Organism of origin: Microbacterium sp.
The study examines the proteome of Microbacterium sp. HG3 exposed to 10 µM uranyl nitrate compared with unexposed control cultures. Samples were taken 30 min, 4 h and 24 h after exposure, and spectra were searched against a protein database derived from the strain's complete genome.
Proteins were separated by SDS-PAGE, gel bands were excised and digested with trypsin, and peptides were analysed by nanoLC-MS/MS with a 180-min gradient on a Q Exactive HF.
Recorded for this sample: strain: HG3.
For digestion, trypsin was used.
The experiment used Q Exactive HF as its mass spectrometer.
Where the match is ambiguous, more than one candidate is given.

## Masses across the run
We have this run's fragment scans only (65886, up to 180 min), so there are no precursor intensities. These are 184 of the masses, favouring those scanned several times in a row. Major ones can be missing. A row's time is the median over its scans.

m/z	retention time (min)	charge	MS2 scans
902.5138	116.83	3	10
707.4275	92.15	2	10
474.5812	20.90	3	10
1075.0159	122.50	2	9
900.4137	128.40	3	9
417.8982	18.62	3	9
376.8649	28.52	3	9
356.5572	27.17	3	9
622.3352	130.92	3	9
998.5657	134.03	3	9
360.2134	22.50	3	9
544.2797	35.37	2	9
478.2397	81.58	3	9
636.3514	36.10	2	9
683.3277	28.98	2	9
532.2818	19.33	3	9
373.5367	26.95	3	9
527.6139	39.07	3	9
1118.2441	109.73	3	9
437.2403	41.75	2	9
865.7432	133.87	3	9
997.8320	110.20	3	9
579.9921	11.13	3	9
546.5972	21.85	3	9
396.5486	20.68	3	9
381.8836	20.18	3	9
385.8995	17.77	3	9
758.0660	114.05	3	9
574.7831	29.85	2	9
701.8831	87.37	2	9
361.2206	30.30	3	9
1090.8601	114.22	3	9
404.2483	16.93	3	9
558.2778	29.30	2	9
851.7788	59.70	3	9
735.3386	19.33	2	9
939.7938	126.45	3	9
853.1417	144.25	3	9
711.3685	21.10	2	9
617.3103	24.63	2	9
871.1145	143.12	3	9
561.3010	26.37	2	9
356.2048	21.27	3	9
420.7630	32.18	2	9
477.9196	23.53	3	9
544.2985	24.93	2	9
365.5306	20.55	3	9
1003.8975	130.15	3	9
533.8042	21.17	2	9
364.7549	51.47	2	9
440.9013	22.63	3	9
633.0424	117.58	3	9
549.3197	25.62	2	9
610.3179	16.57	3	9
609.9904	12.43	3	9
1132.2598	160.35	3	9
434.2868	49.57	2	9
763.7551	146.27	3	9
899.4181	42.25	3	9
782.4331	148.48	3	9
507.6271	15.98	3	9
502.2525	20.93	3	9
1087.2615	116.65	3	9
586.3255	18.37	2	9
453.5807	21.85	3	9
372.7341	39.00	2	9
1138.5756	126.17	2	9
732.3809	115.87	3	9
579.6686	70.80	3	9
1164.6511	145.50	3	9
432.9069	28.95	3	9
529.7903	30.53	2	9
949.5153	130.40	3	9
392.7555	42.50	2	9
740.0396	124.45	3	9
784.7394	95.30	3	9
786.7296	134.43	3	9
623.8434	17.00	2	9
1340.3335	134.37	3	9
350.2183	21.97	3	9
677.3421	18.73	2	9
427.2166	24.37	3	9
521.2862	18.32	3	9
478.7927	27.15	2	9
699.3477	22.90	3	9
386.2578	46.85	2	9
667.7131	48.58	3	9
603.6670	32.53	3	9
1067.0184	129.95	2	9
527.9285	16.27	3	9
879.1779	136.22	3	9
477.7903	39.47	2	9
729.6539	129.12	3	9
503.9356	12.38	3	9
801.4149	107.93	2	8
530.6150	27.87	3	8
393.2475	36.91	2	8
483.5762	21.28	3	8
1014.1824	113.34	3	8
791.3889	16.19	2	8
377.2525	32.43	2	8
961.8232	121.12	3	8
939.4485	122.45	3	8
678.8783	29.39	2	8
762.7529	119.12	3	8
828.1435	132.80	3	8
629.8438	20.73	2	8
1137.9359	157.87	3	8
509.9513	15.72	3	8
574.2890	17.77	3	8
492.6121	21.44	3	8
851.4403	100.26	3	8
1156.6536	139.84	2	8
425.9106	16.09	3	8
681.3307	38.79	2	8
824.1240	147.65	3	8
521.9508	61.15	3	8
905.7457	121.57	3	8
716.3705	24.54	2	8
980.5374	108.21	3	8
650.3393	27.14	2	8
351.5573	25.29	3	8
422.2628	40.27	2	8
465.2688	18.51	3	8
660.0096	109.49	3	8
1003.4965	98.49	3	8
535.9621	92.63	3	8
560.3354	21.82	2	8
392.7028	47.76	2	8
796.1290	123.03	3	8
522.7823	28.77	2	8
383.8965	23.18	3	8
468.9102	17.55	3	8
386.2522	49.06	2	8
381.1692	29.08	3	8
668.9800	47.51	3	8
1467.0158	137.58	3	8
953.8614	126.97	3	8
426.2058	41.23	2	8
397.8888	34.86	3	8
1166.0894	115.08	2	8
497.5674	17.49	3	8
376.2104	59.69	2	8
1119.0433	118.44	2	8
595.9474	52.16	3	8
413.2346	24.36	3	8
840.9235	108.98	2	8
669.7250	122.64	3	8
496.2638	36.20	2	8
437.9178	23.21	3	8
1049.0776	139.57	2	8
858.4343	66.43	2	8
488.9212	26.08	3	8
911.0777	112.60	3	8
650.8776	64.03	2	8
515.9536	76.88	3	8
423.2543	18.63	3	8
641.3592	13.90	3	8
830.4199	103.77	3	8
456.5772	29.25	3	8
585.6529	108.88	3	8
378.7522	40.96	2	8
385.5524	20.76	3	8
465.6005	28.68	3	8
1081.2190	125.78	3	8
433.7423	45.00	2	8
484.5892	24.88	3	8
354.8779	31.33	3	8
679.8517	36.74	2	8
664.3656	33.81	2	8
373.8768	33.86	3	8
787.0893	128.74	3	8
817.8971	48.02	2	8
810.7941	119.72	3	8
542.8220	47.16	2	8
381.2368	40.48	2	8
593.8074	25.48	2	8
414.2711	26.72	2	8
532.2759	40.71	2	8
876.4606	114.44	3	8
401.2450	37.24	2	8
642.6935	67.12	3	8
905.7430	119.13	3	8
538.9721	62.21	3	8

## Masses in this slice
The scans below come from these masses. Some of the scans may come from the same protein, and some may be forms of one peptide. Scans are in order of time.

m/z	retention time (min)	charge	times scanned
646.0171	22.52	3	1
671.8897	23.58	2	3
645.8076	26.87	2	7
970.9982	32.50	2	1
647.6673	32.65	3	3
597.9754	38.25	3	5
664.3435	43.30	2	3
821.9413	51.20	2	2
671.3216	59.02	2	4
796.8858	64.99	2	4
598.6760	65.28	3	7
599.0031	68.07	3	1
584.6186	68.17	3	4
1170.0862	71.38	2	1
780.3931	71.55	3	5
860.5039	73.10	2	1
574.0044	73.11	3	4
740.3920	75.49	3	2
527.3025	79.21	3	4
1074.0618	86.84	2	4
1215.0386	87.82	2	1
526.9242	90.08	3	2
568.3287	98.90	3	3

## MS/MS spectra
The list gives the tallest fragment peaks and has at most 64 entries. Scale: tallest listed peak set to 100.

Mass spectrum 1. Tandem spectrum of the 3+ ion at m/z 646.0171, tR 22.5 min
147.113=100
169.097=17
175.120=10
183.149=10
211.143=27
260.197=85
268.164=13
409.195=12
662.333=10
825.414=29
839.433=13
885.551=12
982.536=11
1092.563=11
Annotated peaks:
y(1) +K 147.113
y(2) +L 260.197
y(7) 885.551
b(3) +HRD 409.195
b(6)-H2O 662.333
Potential peptides:
- HRDLGTQENNIRLELK (90%)

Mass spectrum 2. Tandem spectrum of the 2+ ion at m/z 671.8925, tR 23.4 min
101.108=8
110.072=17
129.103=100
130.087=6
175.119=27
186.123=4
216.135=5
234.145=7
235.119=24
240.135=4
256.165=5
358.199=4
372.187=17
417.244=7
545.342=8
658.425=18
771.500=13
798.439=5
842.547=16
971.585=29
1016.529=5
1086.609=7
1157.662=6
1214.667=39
Annotated peaks:
y(1) +R 175.119
y(3) +LE 417.244
y(4) +K 545.342
y(5) +L 658.425
y(6) +I 771.500
y(7) +A 842.547
y(8) +E 971.585
y(9) +D 1086.609
y(10) +A 1157.662
y(11) +G 1214.667
b(2) +KG 186.123
b(4) +AD 372.187
b(8) 798.439
b(3)-NH3 240.135
a(1) 101.108
Potential peptides:
- KGADEAILKLER (90%)

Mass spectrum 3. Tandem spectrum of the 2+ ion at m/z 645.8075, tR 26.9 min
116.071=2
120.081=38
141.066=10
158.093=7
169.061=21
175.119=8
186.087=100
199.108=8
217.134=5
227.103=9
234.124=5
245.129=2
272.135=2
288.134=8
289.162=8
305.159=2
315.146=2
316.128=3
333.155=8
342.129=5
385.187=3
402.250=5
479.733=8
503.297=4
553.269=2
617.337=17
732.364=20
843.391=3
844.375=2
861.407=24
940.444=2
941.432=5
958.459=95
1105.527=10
Annotated peaks:
y(1) +R 175.119
y(2) +N 289.162
y(3) +I 402.250
y(4) +T 503.297
y(5) +N 617.337
y(6) +D 732.364
y(7) +E 861.407
y(8) +P 958.459
y(8) 2+ 479.733
y(9) +F 1105.527
y(9) 2+ 553.269
b(2) +AN 186.087
b(3) +F 333.155
y(2)-NH3 272.135
y(7)-H2O 843.391
y(7)-NH3 844.375
y(8)-H2O 940.444
y(8)-NH3 941.432
b(2)-NH3 169.061
b(3)-H2O 315.146
b(3)-NH3 316.128
a(2) 158.093
a(3) 305.159
int(PE-CO) 199.108
int(FP-CO) 217.134
int(PE) 227.103
int(FP) 245.129
int(PED) 342.129
imm(F) 120.081
Potential peptides:
- ANFPEDNTINR (99%)

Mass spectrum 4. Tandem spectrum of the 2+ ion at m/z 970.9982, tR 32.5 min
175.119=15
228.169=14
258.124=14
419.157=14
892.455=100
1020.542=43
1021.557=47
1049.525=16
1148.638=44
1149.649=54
Annotated peaks:
y(1) +R 175.119
y(7) 892.455
y(8) +K 1020.542
y(9) +K 1148.638
b(2) +AW 258.124
b(9) 1049.525
int(VK) 228.169
y(9) M+1 1149.649
Potential peptides:
- AWSYGEVKKPETINYR (90%)

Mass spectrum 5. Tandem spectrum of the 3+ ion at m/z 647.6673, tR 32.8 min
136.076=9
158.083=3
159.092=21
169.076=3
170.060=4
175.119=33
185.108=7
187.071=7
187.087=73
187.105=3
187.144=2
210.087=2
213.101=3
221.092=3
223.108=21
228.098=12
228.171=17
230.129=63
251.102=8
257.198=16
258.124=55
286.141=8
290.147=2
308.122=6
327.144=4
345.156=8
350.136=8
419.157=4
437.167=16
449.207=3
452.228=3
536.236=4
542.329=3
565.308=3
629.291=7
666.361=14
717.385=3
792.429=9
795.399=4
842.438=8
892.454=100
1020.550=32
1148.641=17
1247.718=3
Same neutral mass as scan 4, at another charge and at about the same time. Recurring here: that scan's b(2), y(1), y(7), y(8) and y(9).
Annotated peaks:
y(1) +R 175.119
y(3) +NY 452.228
y(4) +I 565.308
y(5) +T 666.361
y(6) +E 795.399
y(7) +P 892.454
y(8) +K 1020.550
y(9) +K 1148.641
y(10) +V 1247.718
y(12) 2+ +GE 717.385
y(14) 2+ +SY 842.438
b(2) +AW 258.124
b(3) +S 345.156
b(3)-H2O 327.144
a(2) 230.129
int(GE) 187.071
int(YG) 221.092
int(SY-CO) 223.108
int(VK) 228.171
int(SY) 251.102
int(KK) 257.198
int(GEV) 286.141
int(SYG) 308.122
int(YGE) 350.136
int(SYGE) 437.167
imm(Y) 136.076
imm(W) 159.092
Potential peptides:
- AWSYGEVKKPETINYR (99%)

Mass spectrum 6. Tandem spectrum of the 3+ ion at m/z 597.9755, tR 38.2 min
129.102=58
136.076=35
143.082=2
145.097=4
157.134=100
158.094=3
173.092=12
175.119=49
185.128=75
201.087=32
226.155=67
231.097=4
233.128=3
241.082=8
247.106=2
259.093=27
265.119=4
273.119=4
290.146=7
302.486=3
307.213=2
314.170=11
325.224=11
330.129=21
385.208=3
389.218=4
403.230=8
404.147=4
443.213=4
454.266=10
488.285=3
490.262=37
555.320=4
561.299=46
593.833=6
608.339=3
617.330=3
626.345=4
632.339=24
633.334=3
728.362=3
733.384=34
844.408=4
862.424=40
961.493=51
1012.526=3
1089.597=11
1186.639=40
Annotated peaks:
y(1) +R 175.119
y(2) +D 290.146
y(3) +L 403.230
y(4) +S 490.262
y(5) +A 561.299
y(6) +A 632.339
y(7) +T 733.384
y(8) +E 862.424
y(9) +V 961.493
y(10) +K 1089.597
y(11) +P 1186.639
b(2) +LA 185.128
b(3) +E 314.170
b(4) +E 443.213
y(1)-NH3 158.094
y(2)-NH3 273.119
y(8)-H2O 844.408
a(2) 157.134
int(AA) 143.082
int(TA-CO) 145.097
int(TA) 173.092
int(AE) 201.087
int(PK) 226.155
int(ET) 231.097
int(EE-H2O) 241.082
int(EE) 259.093
int(PKV) 325.224
int(AEE) 330.129
int(YPK) 389.218
int(PKVE) 454.266
int(YPKV) 488.285
imm(Y) 136.076
Potential peptides:
- LAEEYPKVETAASLDR (99%)

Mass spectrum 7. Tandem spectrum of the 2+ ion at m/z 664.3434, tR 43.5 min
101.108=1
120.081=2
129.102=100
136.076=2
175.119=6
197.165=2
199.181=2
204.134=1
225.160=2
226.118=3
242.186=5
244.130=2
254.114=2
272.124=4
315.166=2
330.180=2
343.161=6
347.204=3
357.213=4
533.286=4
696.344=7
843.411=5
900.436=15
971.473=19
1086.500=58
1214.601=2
Annotated peaks:
y(1) +R 175.119
y(3) +AT 347.204
y(4) +W 533.286
y(5) +Y 696.344
y(6) +F 843.411
y(7) +G 900.436
y(8) +A 971.473
y(9) +D 1086.500
y(10) +K 1214.601
b(2) +IK 242.186
b(3) +D 357.213
y(3)-NH3 330.180
b(2)-NH3 225.160
int(KD) 244.130
int(KDA) 315.166
imm(K) 101.108
imm(F) 120.081
imm(Y) 136.076
Potential peptides:
- IKDAGFYWATR (99%)

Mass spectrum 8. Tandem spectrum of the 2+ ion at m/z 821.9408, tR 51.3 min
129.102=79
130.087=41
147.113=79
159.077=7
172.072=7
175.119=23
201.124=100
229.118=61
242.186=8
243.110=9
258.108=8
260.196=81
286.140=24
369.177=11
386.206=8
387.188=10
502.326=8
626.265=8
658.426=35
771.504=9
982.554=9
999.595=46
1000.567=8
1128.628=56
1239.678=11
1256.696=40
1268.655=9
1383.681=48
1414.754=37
Annotated peaks:
y(1) +K 147.113
y(2) +L 260.196
y(4) +LE 502.326
y(5) +R 658.426
y(6) +I 771.504
y(8) +NN 999.595
y(9) +E 1128.628
y(10) +Q 1256.696
y(12) +GT 1414.754
b(2) +DL 229.118
b(3) +G 286.140
b(4) +T 387.188
b(12) 1383.681
y(1)-H2O 129.102
y(1)-NH3 130.087
y(2)-H2O 242.186
y(10)-NH3 1239.678
b(4)-H2O 369.177
a(2) 201.124
int(GT) 159.077
int(QE) 258.108
Potential peptides:
- DLGTQENNIRLELK (99%)

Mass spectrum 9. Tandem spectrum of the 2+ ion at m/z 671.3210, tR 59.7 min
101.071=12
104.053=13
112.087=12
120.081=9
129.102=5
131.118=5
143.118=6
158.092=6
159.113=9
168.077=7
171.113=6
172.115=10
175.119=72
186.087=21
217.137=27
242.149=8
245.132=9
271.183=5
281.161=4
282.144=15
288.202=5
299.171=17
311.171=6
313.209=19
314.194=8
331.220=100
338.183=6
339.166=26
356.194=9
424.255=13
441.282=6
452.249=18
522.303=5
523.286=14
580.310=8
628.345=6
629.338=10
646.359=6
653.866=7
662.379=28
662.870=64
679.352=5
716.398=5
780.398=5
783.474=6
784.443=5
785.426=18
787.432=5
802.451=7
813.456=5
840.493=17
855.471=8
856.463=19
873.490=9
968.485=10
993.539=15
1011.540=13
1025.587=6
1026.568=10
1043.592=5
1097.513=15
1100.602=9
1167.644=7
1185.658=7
Annotated peaks:
y(1) +R 175.119
y(2) +L 288.202
y(5) +FDE 679.352
y(6) +T 780.398
y(8) +ST 968.485
y(9) +E 1097.513
b(2) +ML 245.132
y(1)-NH3 158.092
a(2) 217.137
imm(M) 104.053
imm(R-NH3) 112.087
imm(F) 120.081
Potential peptides:
- MLESTTFDELR (99%)

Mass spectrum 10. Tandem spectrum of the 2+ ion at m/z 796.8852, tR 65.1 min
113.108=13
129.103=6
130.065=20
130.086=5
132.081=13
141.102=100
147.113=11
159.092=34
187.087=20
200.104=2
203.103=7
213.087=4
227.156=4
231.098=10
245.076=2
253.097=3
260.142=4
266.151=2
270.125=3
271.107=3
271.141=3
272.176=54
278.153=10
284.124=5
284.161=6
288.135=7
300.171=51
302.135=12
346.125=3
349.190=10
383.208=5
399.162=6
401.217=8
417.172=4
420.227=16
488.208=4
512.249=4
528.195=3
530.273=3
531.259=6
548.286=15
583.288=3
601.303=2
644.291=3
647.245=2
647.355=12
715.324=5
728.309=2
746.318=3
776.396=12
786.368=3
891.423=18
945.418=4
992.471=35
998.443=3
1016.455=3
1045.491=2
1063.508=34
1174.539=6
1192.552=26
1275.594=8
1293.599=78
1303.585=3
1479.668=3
Annotated peaks:
y(1) +K 147.113
y(2) +M 278.153
y(3) +A 349.190
y(4) +A 420.227
y(5) +Q 548.286
y(6) +V 647.355
y(7) +E 776.396
y(8) +D 891.423
y(9) +T 992.471
y(10) +A 1063.508
y(11) +E 1192.552
y(12) +T 1293.599
y(13) +W 1479.668
b(2) +IW 300.171
b(3) +T 401.217
b(5) +EA 601.303
b(9) 1045.491
y(1)-H2O 129.103
y(1)-NH3 130.086
y(2)-H2O 260.142
y(5)-NH3 531.259
y(11)-H2O 1174.539
y(12)-H2O 1275.594
b(3)-H2O 383.208
b(4)-H2O 512.249
b(5)-H2O 583.288
a(2) 272.176
int(QA) 200.104
int(TE-CO) 203.103
int(TE-H2O) 213.087
int(TE) 231.098
int(DE) 245.076
int(WT-H2O) 270.125
int(QAA) 271.141
int(TEA-H2O) 284.124
int(WT) 288.135
int(TEA) 302.135
int(TDE) 346.125
imm(W) 159.092
Potential peptides:
- IWTEATDEVQAAMK (99%)

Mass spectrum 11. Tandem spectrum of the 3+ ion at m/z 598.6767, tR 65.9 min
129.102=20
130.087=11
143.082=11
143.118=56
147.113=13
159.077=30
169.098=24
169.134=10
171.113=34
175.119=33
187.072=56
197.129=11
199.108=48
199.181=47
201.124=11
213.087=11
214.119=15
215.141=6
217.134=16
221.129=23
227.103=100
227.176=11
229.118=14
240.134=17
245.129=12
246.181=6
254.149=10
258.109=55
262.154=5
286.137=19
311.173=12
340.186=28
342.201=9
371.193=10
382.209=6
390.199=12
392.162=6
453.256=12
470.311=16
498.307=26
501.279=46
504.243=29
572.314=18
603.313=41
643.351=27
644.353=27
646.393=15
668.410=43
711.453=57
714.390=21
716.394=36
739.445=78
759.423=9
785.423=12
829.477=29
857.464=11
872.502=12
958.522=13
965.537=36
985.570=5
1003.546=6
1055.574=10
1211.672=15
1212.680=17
Annotated peaks:
y(1) +K 147.113
y(3) +NE 390.199
y(4) +N 504.243
y(5) +V 603.313
y(6) +I 716.394
y(7) +I 829.477
y(8) +E 958.522
y(9) +P 1055.574
b(4) 498.307
b(6) +LG 668.410
b(7) +A 739.445
b(9) +PE 965.537
y(1)-H2O 129.102
y(1)-NH3 130.087
a(4) 470.311
a(7) 711.453
int(PEI) 340.186
int(LID) 342.201
Potential peptides:
- RLIDLGAPEIIVNNEK (99%)
Probable second peptide in the scan: DAALNPAAAAAAAAAAPASAR/3 at m/z 598.32, with y(1) 175.119, b(2) 187.072, b(3) 258.109, b(4) 371.193, y(5) 501.279, y(6) 572.314, y(7) 643.351, y(8) 714.390, y(9) 785.423

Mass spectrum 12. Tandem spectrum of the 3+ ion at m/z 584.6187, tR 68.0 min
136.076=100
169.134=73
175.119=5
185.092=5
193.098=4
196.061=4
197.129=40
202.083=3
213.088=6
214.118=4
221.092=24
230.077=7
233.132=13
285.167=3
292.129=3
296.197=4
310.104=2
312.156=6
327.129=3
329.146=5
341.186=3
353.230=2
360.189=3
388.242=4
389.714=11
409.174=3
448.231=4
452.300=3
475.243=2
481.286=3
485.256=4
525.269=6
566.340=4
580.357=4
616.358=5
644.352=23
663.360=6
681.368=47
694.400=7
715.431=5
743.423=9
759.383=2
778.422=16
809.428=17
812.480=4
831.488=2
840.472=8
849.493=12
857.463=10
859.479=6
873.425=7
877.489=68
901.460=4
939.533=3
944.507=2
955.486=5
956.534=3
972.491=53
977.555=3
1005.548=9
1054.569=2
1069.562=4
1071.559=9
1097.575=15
Annotated peaks: none made
Potential peptides: unassigned

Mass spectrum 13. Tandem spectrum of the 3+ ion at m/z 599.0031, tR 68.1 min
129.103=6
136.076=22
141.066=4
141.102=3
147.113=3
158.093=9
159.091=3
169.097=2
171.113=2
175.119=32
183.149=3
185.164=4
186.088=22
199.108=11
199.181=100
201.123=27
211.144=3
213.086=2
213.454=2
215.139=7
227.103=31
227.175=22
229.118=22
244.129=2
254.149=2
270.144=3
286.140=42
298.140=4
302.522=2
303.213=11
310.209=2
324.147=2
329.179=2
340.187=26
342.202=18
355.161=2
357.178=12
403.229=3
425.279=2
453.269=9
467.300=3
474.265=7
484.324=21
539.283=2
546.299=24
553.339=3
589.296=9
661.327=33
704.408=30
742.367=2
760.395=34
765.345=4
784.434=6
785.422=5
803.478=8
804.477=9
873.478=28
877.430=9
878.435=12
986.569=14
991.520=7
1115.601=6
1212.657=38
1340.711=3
Annotated peaks:
y(1) +R 175.119
y(2) +K 303.213
y(4) +NE 546.299
y(5) +N(deam) 661.327
y(6) +V 760.395
y(7) +I 873.478
y(8) +I 986.569
y(9) +E 1115.601
y(10) +P 1212.657
y(12) +GA 1340.711
b(2) +LI 227.175
b(3) +D 342.202
y(1)-NH3 158.093
a(2) 199.181
int(AP-CO) 141.102
int(AP) 169.097
int(LG) 171.113
int(PE-CO) 199.108
int(ID-CO) 201.123
int(PE) 227.103
int(ID) 229.118
int(DLG) 286.140
int(APE) 298.140
int(PEI) 340.187
int(GAPE) 355.161
int(DLGA) 357.178
int(PEII) 453.269
Potential peptides:
- LIDLGAPEIIVN(deam)NEKR (98%)

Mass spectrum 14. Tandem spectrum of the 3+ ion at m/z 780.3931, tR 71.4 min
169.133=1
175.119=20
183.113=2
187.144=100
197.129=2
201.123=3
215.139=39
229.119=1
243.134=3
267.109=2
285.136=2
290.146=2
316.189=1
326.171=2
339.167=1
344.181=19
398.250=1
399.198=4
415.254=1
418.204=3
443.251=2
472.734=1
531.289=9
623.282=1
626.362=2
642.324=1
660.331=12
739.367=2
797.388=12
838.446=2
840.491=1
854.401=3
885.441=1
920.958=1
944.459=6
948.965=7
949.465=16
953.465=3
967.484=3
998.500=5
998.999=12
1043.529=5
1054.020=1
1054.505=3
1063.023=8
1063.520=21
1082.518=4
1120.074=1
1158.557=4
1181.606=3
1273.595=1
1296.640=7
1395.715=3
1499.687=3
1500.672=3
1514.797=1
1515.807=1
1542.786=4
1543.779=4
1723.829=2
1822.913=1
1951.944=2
Annotated peaks:
y(1) +R 175.119
y(2) +D 290.146
y(3) +Q 418.204
y(4) +L 531.289
y(5) +E 660.331
y(6) +H 797.388
y(6) 2+ 399.198
y(7) +F 944.459
y(7) 2+ 472.734
y(8) +V 1043.529
y(9) +D 1158.557
y(10) +D 1273.595
y(12) +PE 1499.687
y(16) 2+ 948.965
y(17) 2+ +V 998.500
y(18) 2+ +E 1063.023
b(2) +TL 215.139
b(3) +E 344.181
b(4) +V 443.251
b(8) 840.491
b(11) +PED 1181.606
b(12) +D 1296.640
b(13) +V 1395.715
b(14) +F 1542.786
y(5)-H2O 642.324
y(18)-H2O 2+ 1054.020
y(18)-NH3 2+ 1054.505
b(2)-H2O 197.129
b(3)-H2O 326.171
a(2) 187.144
a(3) 316.189
a(4) 415.254
int(EV-CO) 201.123
int(EV) 229.119
int(LE) 243.134
int(HE) 267.109
int(FH) 285.136
int(GALR) 398.250
y(16) 2+ M+1 949.465
y(17) 2+ M+1 998.999
b(14) M+1 1543.779
Potential peptides:
- TLEVGALRPEDDVFHELQDR (99%)

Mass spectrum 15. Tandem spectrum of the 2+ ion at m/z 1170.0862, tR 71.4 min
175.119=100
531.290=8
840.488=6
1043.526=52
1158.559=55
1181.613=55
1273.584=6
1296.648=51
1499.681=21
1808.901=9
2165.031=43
The same neutral mass as scan 14, in a different charge state and at about the same time. Recurring here: scan 14's b(11), b(12), y(1), y(4), y(8), y(9), y(10) and y(12).
Annotated peaks:
y(1) +R 175.119
y(4) +LQD 531.290
y(8) 1043.526
y(9) +D 1158.559
y(10) +D 1273.584
y(12) +PE 1499.681
b(8) 840.488
b(11) +PED 1181.613
b(12) +D 1296.648
b(16) 1808.901
b(19) +LQD 2165.031
Potential peptides:
- TLEVGALRPEDDVFHELQDR (90%)

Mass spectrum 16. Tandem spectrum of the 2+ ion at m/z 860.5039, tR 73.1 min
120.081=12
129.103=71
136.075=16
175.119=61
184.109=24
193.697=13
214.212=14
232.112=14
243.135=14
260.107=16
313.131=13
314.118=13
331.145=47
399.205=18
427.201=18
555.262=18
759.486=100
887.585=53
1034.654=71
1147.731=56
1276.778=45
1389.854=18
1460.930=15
Annotated peaks:
y(1) +R 175.119
y(6) 759.486
y(7) +K 887.585
y(8) +F 1034.654
y(9) +L 1147.731
y(10) +E 1276.778
y(11) +L 1389.854
b(2) +QM 260.107
b(3) +A 331.145
b(3)-H2O 313.131
b(3)-NH3 314.118
b(4)-NH3 427.201
b(5)-H2O 555.262
a(2) 232.112
int(LE) 243.135
imm(F) 120.081
Potential peptides:
- QMALELFKPFVIKR (99%)

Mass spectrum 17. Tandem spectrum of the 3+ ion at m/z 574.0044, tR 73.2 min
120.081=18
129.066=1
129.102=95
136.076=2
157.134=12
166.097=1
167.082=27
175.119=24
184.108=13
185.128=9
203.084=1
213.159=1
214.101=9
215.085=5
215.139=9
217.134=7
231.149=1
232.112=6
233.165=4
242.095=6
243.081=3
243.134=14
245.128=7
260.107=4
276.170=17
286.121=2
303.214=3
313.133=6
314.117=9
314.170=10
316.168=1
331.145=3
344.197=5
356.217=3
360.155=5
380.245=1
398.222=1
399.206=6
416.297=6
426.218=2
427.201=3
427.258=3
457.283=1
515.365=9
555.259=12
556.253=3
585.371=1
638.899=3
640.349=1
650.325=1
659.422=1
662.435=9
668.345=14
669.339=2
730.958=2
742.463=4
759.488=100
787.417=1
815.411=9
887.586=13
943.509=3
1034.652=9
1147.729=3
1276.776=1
Same neutral mass as scan 16, at another charge and at about the same time. Shared peaks include scan 16's b(2), b(3), y(1), y(6), y(7), y(8), y(9) and y(10).
Annotated peaks:
y(1) +R 175.119
y(2) +K 303.214
y(3) +I 416.297
y(4) +V 515.365
y(5) +F 662.435
y(6) +P 759.488
y(6) 2+ 380.245
y(7) +K 887.586
y(8) +F 1034.652
y(9) +L 1147.729
y(10) +E 1276.776
y(10) 2+ 638.899
y(12) 2+ +AL 730.958
b(2) +QM 260.107
b(3) +A 331.145
y(6)-NH3 742.463
b(2)-H2O 242.095
b(2)-NH3 243.081
b(3)-H2O 313.133
b(3)-NH3 314.117
b(4)-H2O 426.218
b(4)-NH3 427.201
b(5)-H2O 555.259
b(5)-NH3 556.253
b(6)-H2O 668.345
b(6)-NH3 669.339
b(7)-H2O 815.411
b(8)-H2O 943.509
a(2) 232.112
int(AL-CO) 157.134
int(AL) 185.128
int(MA) 203.084
int(VI) 213.159
int(LE-CO) 215.139
int(PF-CO) 217.134
int(LE) 243.134
int(PF) 245.128
int(FK) 276.170
int(ALE) 314.170
int(MAL) 316.168
int(PFV) 344.197
int(LEL) 356.217
int(ALEL) 427.258
int(PFVI) 457.283
imm(F) 120.081
Potential peptides:
- QMALELFKPFVIKR (99%)

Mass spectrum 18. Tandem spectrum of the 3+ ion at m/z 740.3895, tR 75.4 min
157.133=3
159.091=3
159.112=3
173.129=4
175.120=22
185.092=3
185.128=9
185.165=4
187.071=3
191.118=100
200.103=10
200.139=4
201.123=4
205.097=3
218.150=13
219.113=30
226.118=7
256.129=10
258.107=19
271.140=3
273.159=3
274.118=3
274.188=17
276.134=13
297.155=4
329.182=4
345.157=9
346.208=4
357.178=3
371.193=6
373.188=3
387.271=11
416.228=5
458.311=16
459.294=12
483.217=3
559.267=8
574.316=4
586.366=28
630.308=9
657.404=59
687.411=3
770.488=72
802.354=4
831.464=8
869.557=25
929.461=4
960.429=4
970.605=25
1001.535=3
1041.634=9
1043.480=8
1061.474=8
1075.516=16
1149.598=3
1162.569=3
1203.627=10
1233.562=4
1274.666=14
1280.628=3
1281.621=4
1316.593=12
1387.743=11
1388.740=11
Annotated peaks:
y(2) +AK 218.150
y(3) +Q 346.208
y(4) +L 459.294
y(5) +D 574.316
y(6) +L 687.411
y(8) +GS 831.464
y(8) 2+ 416.228
y(10) +DE 1075.516
y(11) +K 1203.627
y(12) +A 1274.666
y(13) +L 1387.743
b(2) +AF 219.113
b(3) +G 276.134
y(2)-H2O 200.139
y(2)-NH3 201.123
y(3)-NH3 329.182
b(4)-H2O 345.157
a(2) 191.118
int(GEA) 258.107
int(DLQ) 357.178
int(GEAI) 371.193
y(13) M+1 1388.740
Potential peptides:
- AFGSVGEAILAKDEGSLDLQAK (99%)

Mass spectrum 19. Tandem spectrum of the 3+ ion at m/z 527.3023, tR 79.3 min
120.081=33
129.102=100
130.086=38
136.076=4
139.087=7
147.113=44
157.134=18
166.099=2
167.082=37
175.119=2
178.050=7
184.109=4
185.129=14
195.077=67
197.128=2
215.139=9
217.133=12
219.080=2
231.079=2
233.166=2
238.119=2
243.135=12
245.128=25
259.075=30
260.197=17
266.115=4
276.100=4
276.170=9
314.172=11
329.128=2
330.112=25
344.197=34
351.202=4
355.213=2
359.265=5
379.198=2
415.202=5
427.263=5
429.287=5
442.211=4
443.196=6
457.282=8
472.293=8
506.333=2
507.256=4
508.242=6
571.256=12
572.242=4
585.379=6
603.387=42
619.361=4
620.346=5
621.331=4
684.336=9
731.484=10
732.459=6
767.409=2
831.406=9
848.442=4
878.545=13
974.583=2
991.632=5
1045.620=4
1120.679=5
Annotated peaks:
y(1) +K 147.113
y(2) +I 260.197
y(3) +V 359.265
y(4) +F 506.333
y(5) +P 603.387
y(6) +K 731.484
y(7) +F 878.545
y(8) +L 991.632
y(9) +E 1120.679
b(2) +QM(ox) 276.100
y(1)-H2O 129.102
y(1)-NH3 130.086
b(2)-NH3 259.075
b(3)-H2O 329.128
b(3)-NH3 330.112
b(4)-H2O 442.211
b(4)-NH3 443.196
b(5)-H2O 571.256
b(5)-NH3 572.242
b(6)-H2O 684.336
b(7)-H2O 831.406
int(AL-CO) 157.134
int(AL) 185.129
int(LE-CO) 215.139
int(PF-CO) 217.133
int(M(ox)A) 219.080
int(LE) 243.135
int(PF) 245.128
int(FK) 276.170
int(ALE) 314.172
int(PFV) 344.197
int(PFVI) 457.282
int(KPFV) 472.293
imm(F) 120.081
Potential peptides:
- QM(ox)ALELFKPFVIK (99%)

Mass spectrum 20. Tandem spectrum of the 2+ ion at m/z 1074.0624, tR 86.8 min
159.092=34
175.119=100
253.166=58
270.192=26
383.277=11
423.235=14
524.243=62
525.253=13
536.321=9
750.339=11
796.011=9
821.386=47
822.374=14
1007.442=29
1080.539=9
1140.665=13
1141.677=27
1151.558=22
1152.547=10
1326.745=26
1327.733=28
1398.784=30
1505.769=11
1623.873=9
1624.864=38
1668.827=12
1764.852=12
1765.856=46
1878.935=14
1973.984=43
Annotated peaks:
y(1) +R 175.119
y(4) +GYE 524.243
y(6) +PE 750.339
y(7) +A 821.386
y(9) +GE 1007.442
y(16) 1764.852
b(2) +IR 270.192
b(3) +I 383.277
b(10) 1140.665
b(12) +GE 1326.745
b(15) +APE 1623.873
b(2)-NH3 253.166
Potential peptides:
- IRIPGLTFLEGEAPEGYER (90%)

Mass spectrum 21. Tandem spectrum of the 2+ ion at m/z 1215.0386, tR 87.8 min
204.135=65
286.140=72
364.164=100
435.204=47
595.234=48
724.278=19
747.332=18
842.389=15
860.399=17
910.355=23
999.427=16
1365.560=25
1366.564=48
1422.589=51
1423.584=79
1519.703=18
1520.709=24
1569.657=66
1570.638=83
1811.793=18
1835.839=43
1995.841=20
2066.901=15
Annotated peaks:
y(2) +GK 204.135
y(3) +C(cam) 364.164
y(4) +A 435.204
y(5) +C(cam) 595.234
y(6) +E 724.278
y(7) +W 910.355
y(11) 1365.560
y(12) +G 1422.589
y(13) +F 1569.657
b(3) +DGL 286.140
b(7) 747.332
y(12) M+1 1423.584
Potential peptides:
- DGLFGEQIFGPSRDWEC(cam)AC(cam)GK (99%)

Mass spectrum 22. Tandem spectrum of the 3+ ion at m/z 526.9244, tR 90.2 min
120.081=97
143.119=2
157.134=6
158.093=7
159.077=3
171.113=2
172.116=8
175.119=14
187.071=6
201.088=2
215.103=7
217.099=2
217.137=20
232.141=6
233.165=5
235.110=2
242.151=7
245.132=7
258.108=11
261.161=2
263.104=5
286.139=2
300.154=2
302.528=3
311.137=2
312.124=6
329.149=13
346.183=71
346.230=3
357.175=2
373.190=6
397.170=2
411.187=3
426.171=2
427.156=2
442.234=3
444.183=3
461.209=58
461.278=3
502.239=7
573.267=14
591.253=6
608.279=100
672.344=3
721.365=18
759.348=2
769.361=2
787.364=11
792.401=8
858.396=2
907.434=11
Annotated peaks:
y(1) +R 175.119
y(2) +G 232.141
y(3) +N 346.183
y(4) +D 461.209
y(5) +F 608.279
y(6) +L 721.365
y(7) +A 792.401
y(8) +D 907.434
b(2) +ML 245.132
b(3) +Q 373.190
b(4) +E 502.239
b(5) +A 573.267
b(6) +V 672.344
b(7) +D 787.364
b(8) +A 858.396
y(1)-NH3 158.093
y(4)-NH3 444.183
y(5)-NH3 591.253
b(7)-H2O 769.361
a(2) 217.137
int(AV-CO) 143.119
int(DA-CO) 159.077
int(AV) 171.113
int(DA) 187.071
int(EA) 201.088
int(VD) 215.103
int(LF-CO) 233.165
int(FD-CO) 235.110
int(LQ) 242.151
int(QE) 258.108
int(LF) 261.161
int(FD) 263.104
int(AVD) 286.139
int(EAV) 300.154
int(AVDA) 357.175
imm(F) 120.081
Potential peptides:
- MLQEAVDALFDNGR (99%)

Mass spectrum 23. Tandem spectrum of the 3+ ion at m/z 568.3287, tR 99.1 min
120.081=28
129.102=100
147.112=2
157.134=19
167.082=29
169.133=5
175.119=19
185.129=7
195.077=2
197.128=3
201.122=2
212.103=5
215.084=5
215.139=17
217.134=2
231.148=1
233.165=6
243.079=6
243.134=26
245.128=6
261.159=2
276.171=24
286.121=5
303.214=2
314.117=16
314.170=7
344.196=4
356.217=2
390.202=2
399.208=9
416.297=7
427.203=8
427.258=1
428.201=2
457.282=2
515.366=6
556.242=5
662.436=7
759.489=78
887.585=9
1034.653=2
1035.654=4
Relative to scan 17, this peptide measures about 17.03 Da lighter. Recurring here: scan 17's y(1), y(2), y(3), y(4), y(5), y(6), y(7) and y(8). Moved by the same mass: scan 17's b(2) to 243.079, b(3) to 314.117.
Annotated peaks:
y(1) +R 175.119
y(2) +K 303.214
y(3) +I 416.297
y(4) +V 515.366
y(5) +F 662.436
y(6) +P 759.489
y(7) +K 887.585
y(8) +F 1034.653
b(2) +(pyro)-QM 243.079
b(3) +A 314.117
b(4) +L 427.203
b(5) +E 556.242
a(2) 215.084
a(3) 286.121
a(4) 399.208
int(AL-CO) 157.134
int(AL) 185.129
int(LE-CO) 215.139
int(PF-CO) 217.134
int(LF-CO) 233.165
int(LE) 243.134
int(PF) 245.128
int(LF) 261.159
int(FK) 276.171
int(ALE) 314.170
int(PFV) 344.196
int(LEL) 356.217
int(ELF) 390.202
int(ALEL) 427.258
int(PFVI) 457.282
imm(F) 120.081
Potential peptides:
- (pyro)-QMALELFKPFVIKR (99%)

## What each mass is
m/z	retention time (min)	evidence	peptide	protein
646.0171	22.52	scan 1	HRDLGTQENNIRLELK	rpoC
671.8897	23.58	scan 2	KGADEAILKLER	rpoC
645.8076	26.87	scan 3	ANFPEDNTINR	rpoC
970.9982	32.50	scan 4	AWSYGEVKKPETINYR	rpoC
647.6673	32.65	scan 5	AWSYGEVKKPETINYR	rpoC
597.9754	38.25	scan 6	LAEEYPKVETAASLDR	rpoC
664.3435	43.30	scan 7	IKDAGFYWATR	rpoC
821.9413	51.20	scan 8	DLGTQENNIRLELK	rpoC
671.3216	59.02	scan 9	MLESTTFDELR	rpoC
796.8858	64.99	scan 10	IWTEATDEVQAAMK	rpoC
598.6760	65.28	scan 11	RLIDLGAPEIIVNNEK	rpoC
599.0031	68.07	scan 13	LIDLGAPEIIVN(deam)NEKR	rpoC
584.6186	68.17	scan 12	unlabelled	-
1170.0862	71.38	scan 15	TLEVGALRPEDDVFHELQDR	rpoC
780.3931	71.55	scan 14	TLEVGALRPEDDVFHELQDR	rpoC
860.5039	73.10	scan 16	QMALELFKPFVIKR	rpoC
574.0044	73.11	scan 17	QMALELFKPFVIKR	rpoC
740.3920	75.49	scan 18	AFGSVGEAILAKDEGSLDLQAK	rpoC
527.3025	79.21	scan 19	QM(ox)ALELFKPFVIK	rpoC
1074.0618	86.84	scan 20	IRIPGLTFLEGEAPEGYER	rpoC
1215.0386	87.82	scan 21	DGLFGEQIFGPSRDWEC(cam)AC(cam)GK	rpoC
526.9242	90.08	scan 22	MLQEAVDALFDNGR	rpoC
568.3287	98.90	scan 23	(pyro)-QMALELFKPFVIKR	rpoC

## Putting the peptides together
- Scans 1, 2, 3, 4, 5, 6, 7, 8, 9, 10, 11, 13, 14, 15, 16, 17, 18, 19, 20, 21, 22 and 23: 18 peptides of DNA-directed RNA polymerase subunit beta' (rpoC, A0AAJ5VCT3, Microbacterium maritypicum). These scans cover residues 1-11, 22-37, 44-64, 145-160, 210-221, 228-247, 356-386, 446-459, 601-622, 625-643, 683-709 and 760-784 of its 1291 residues.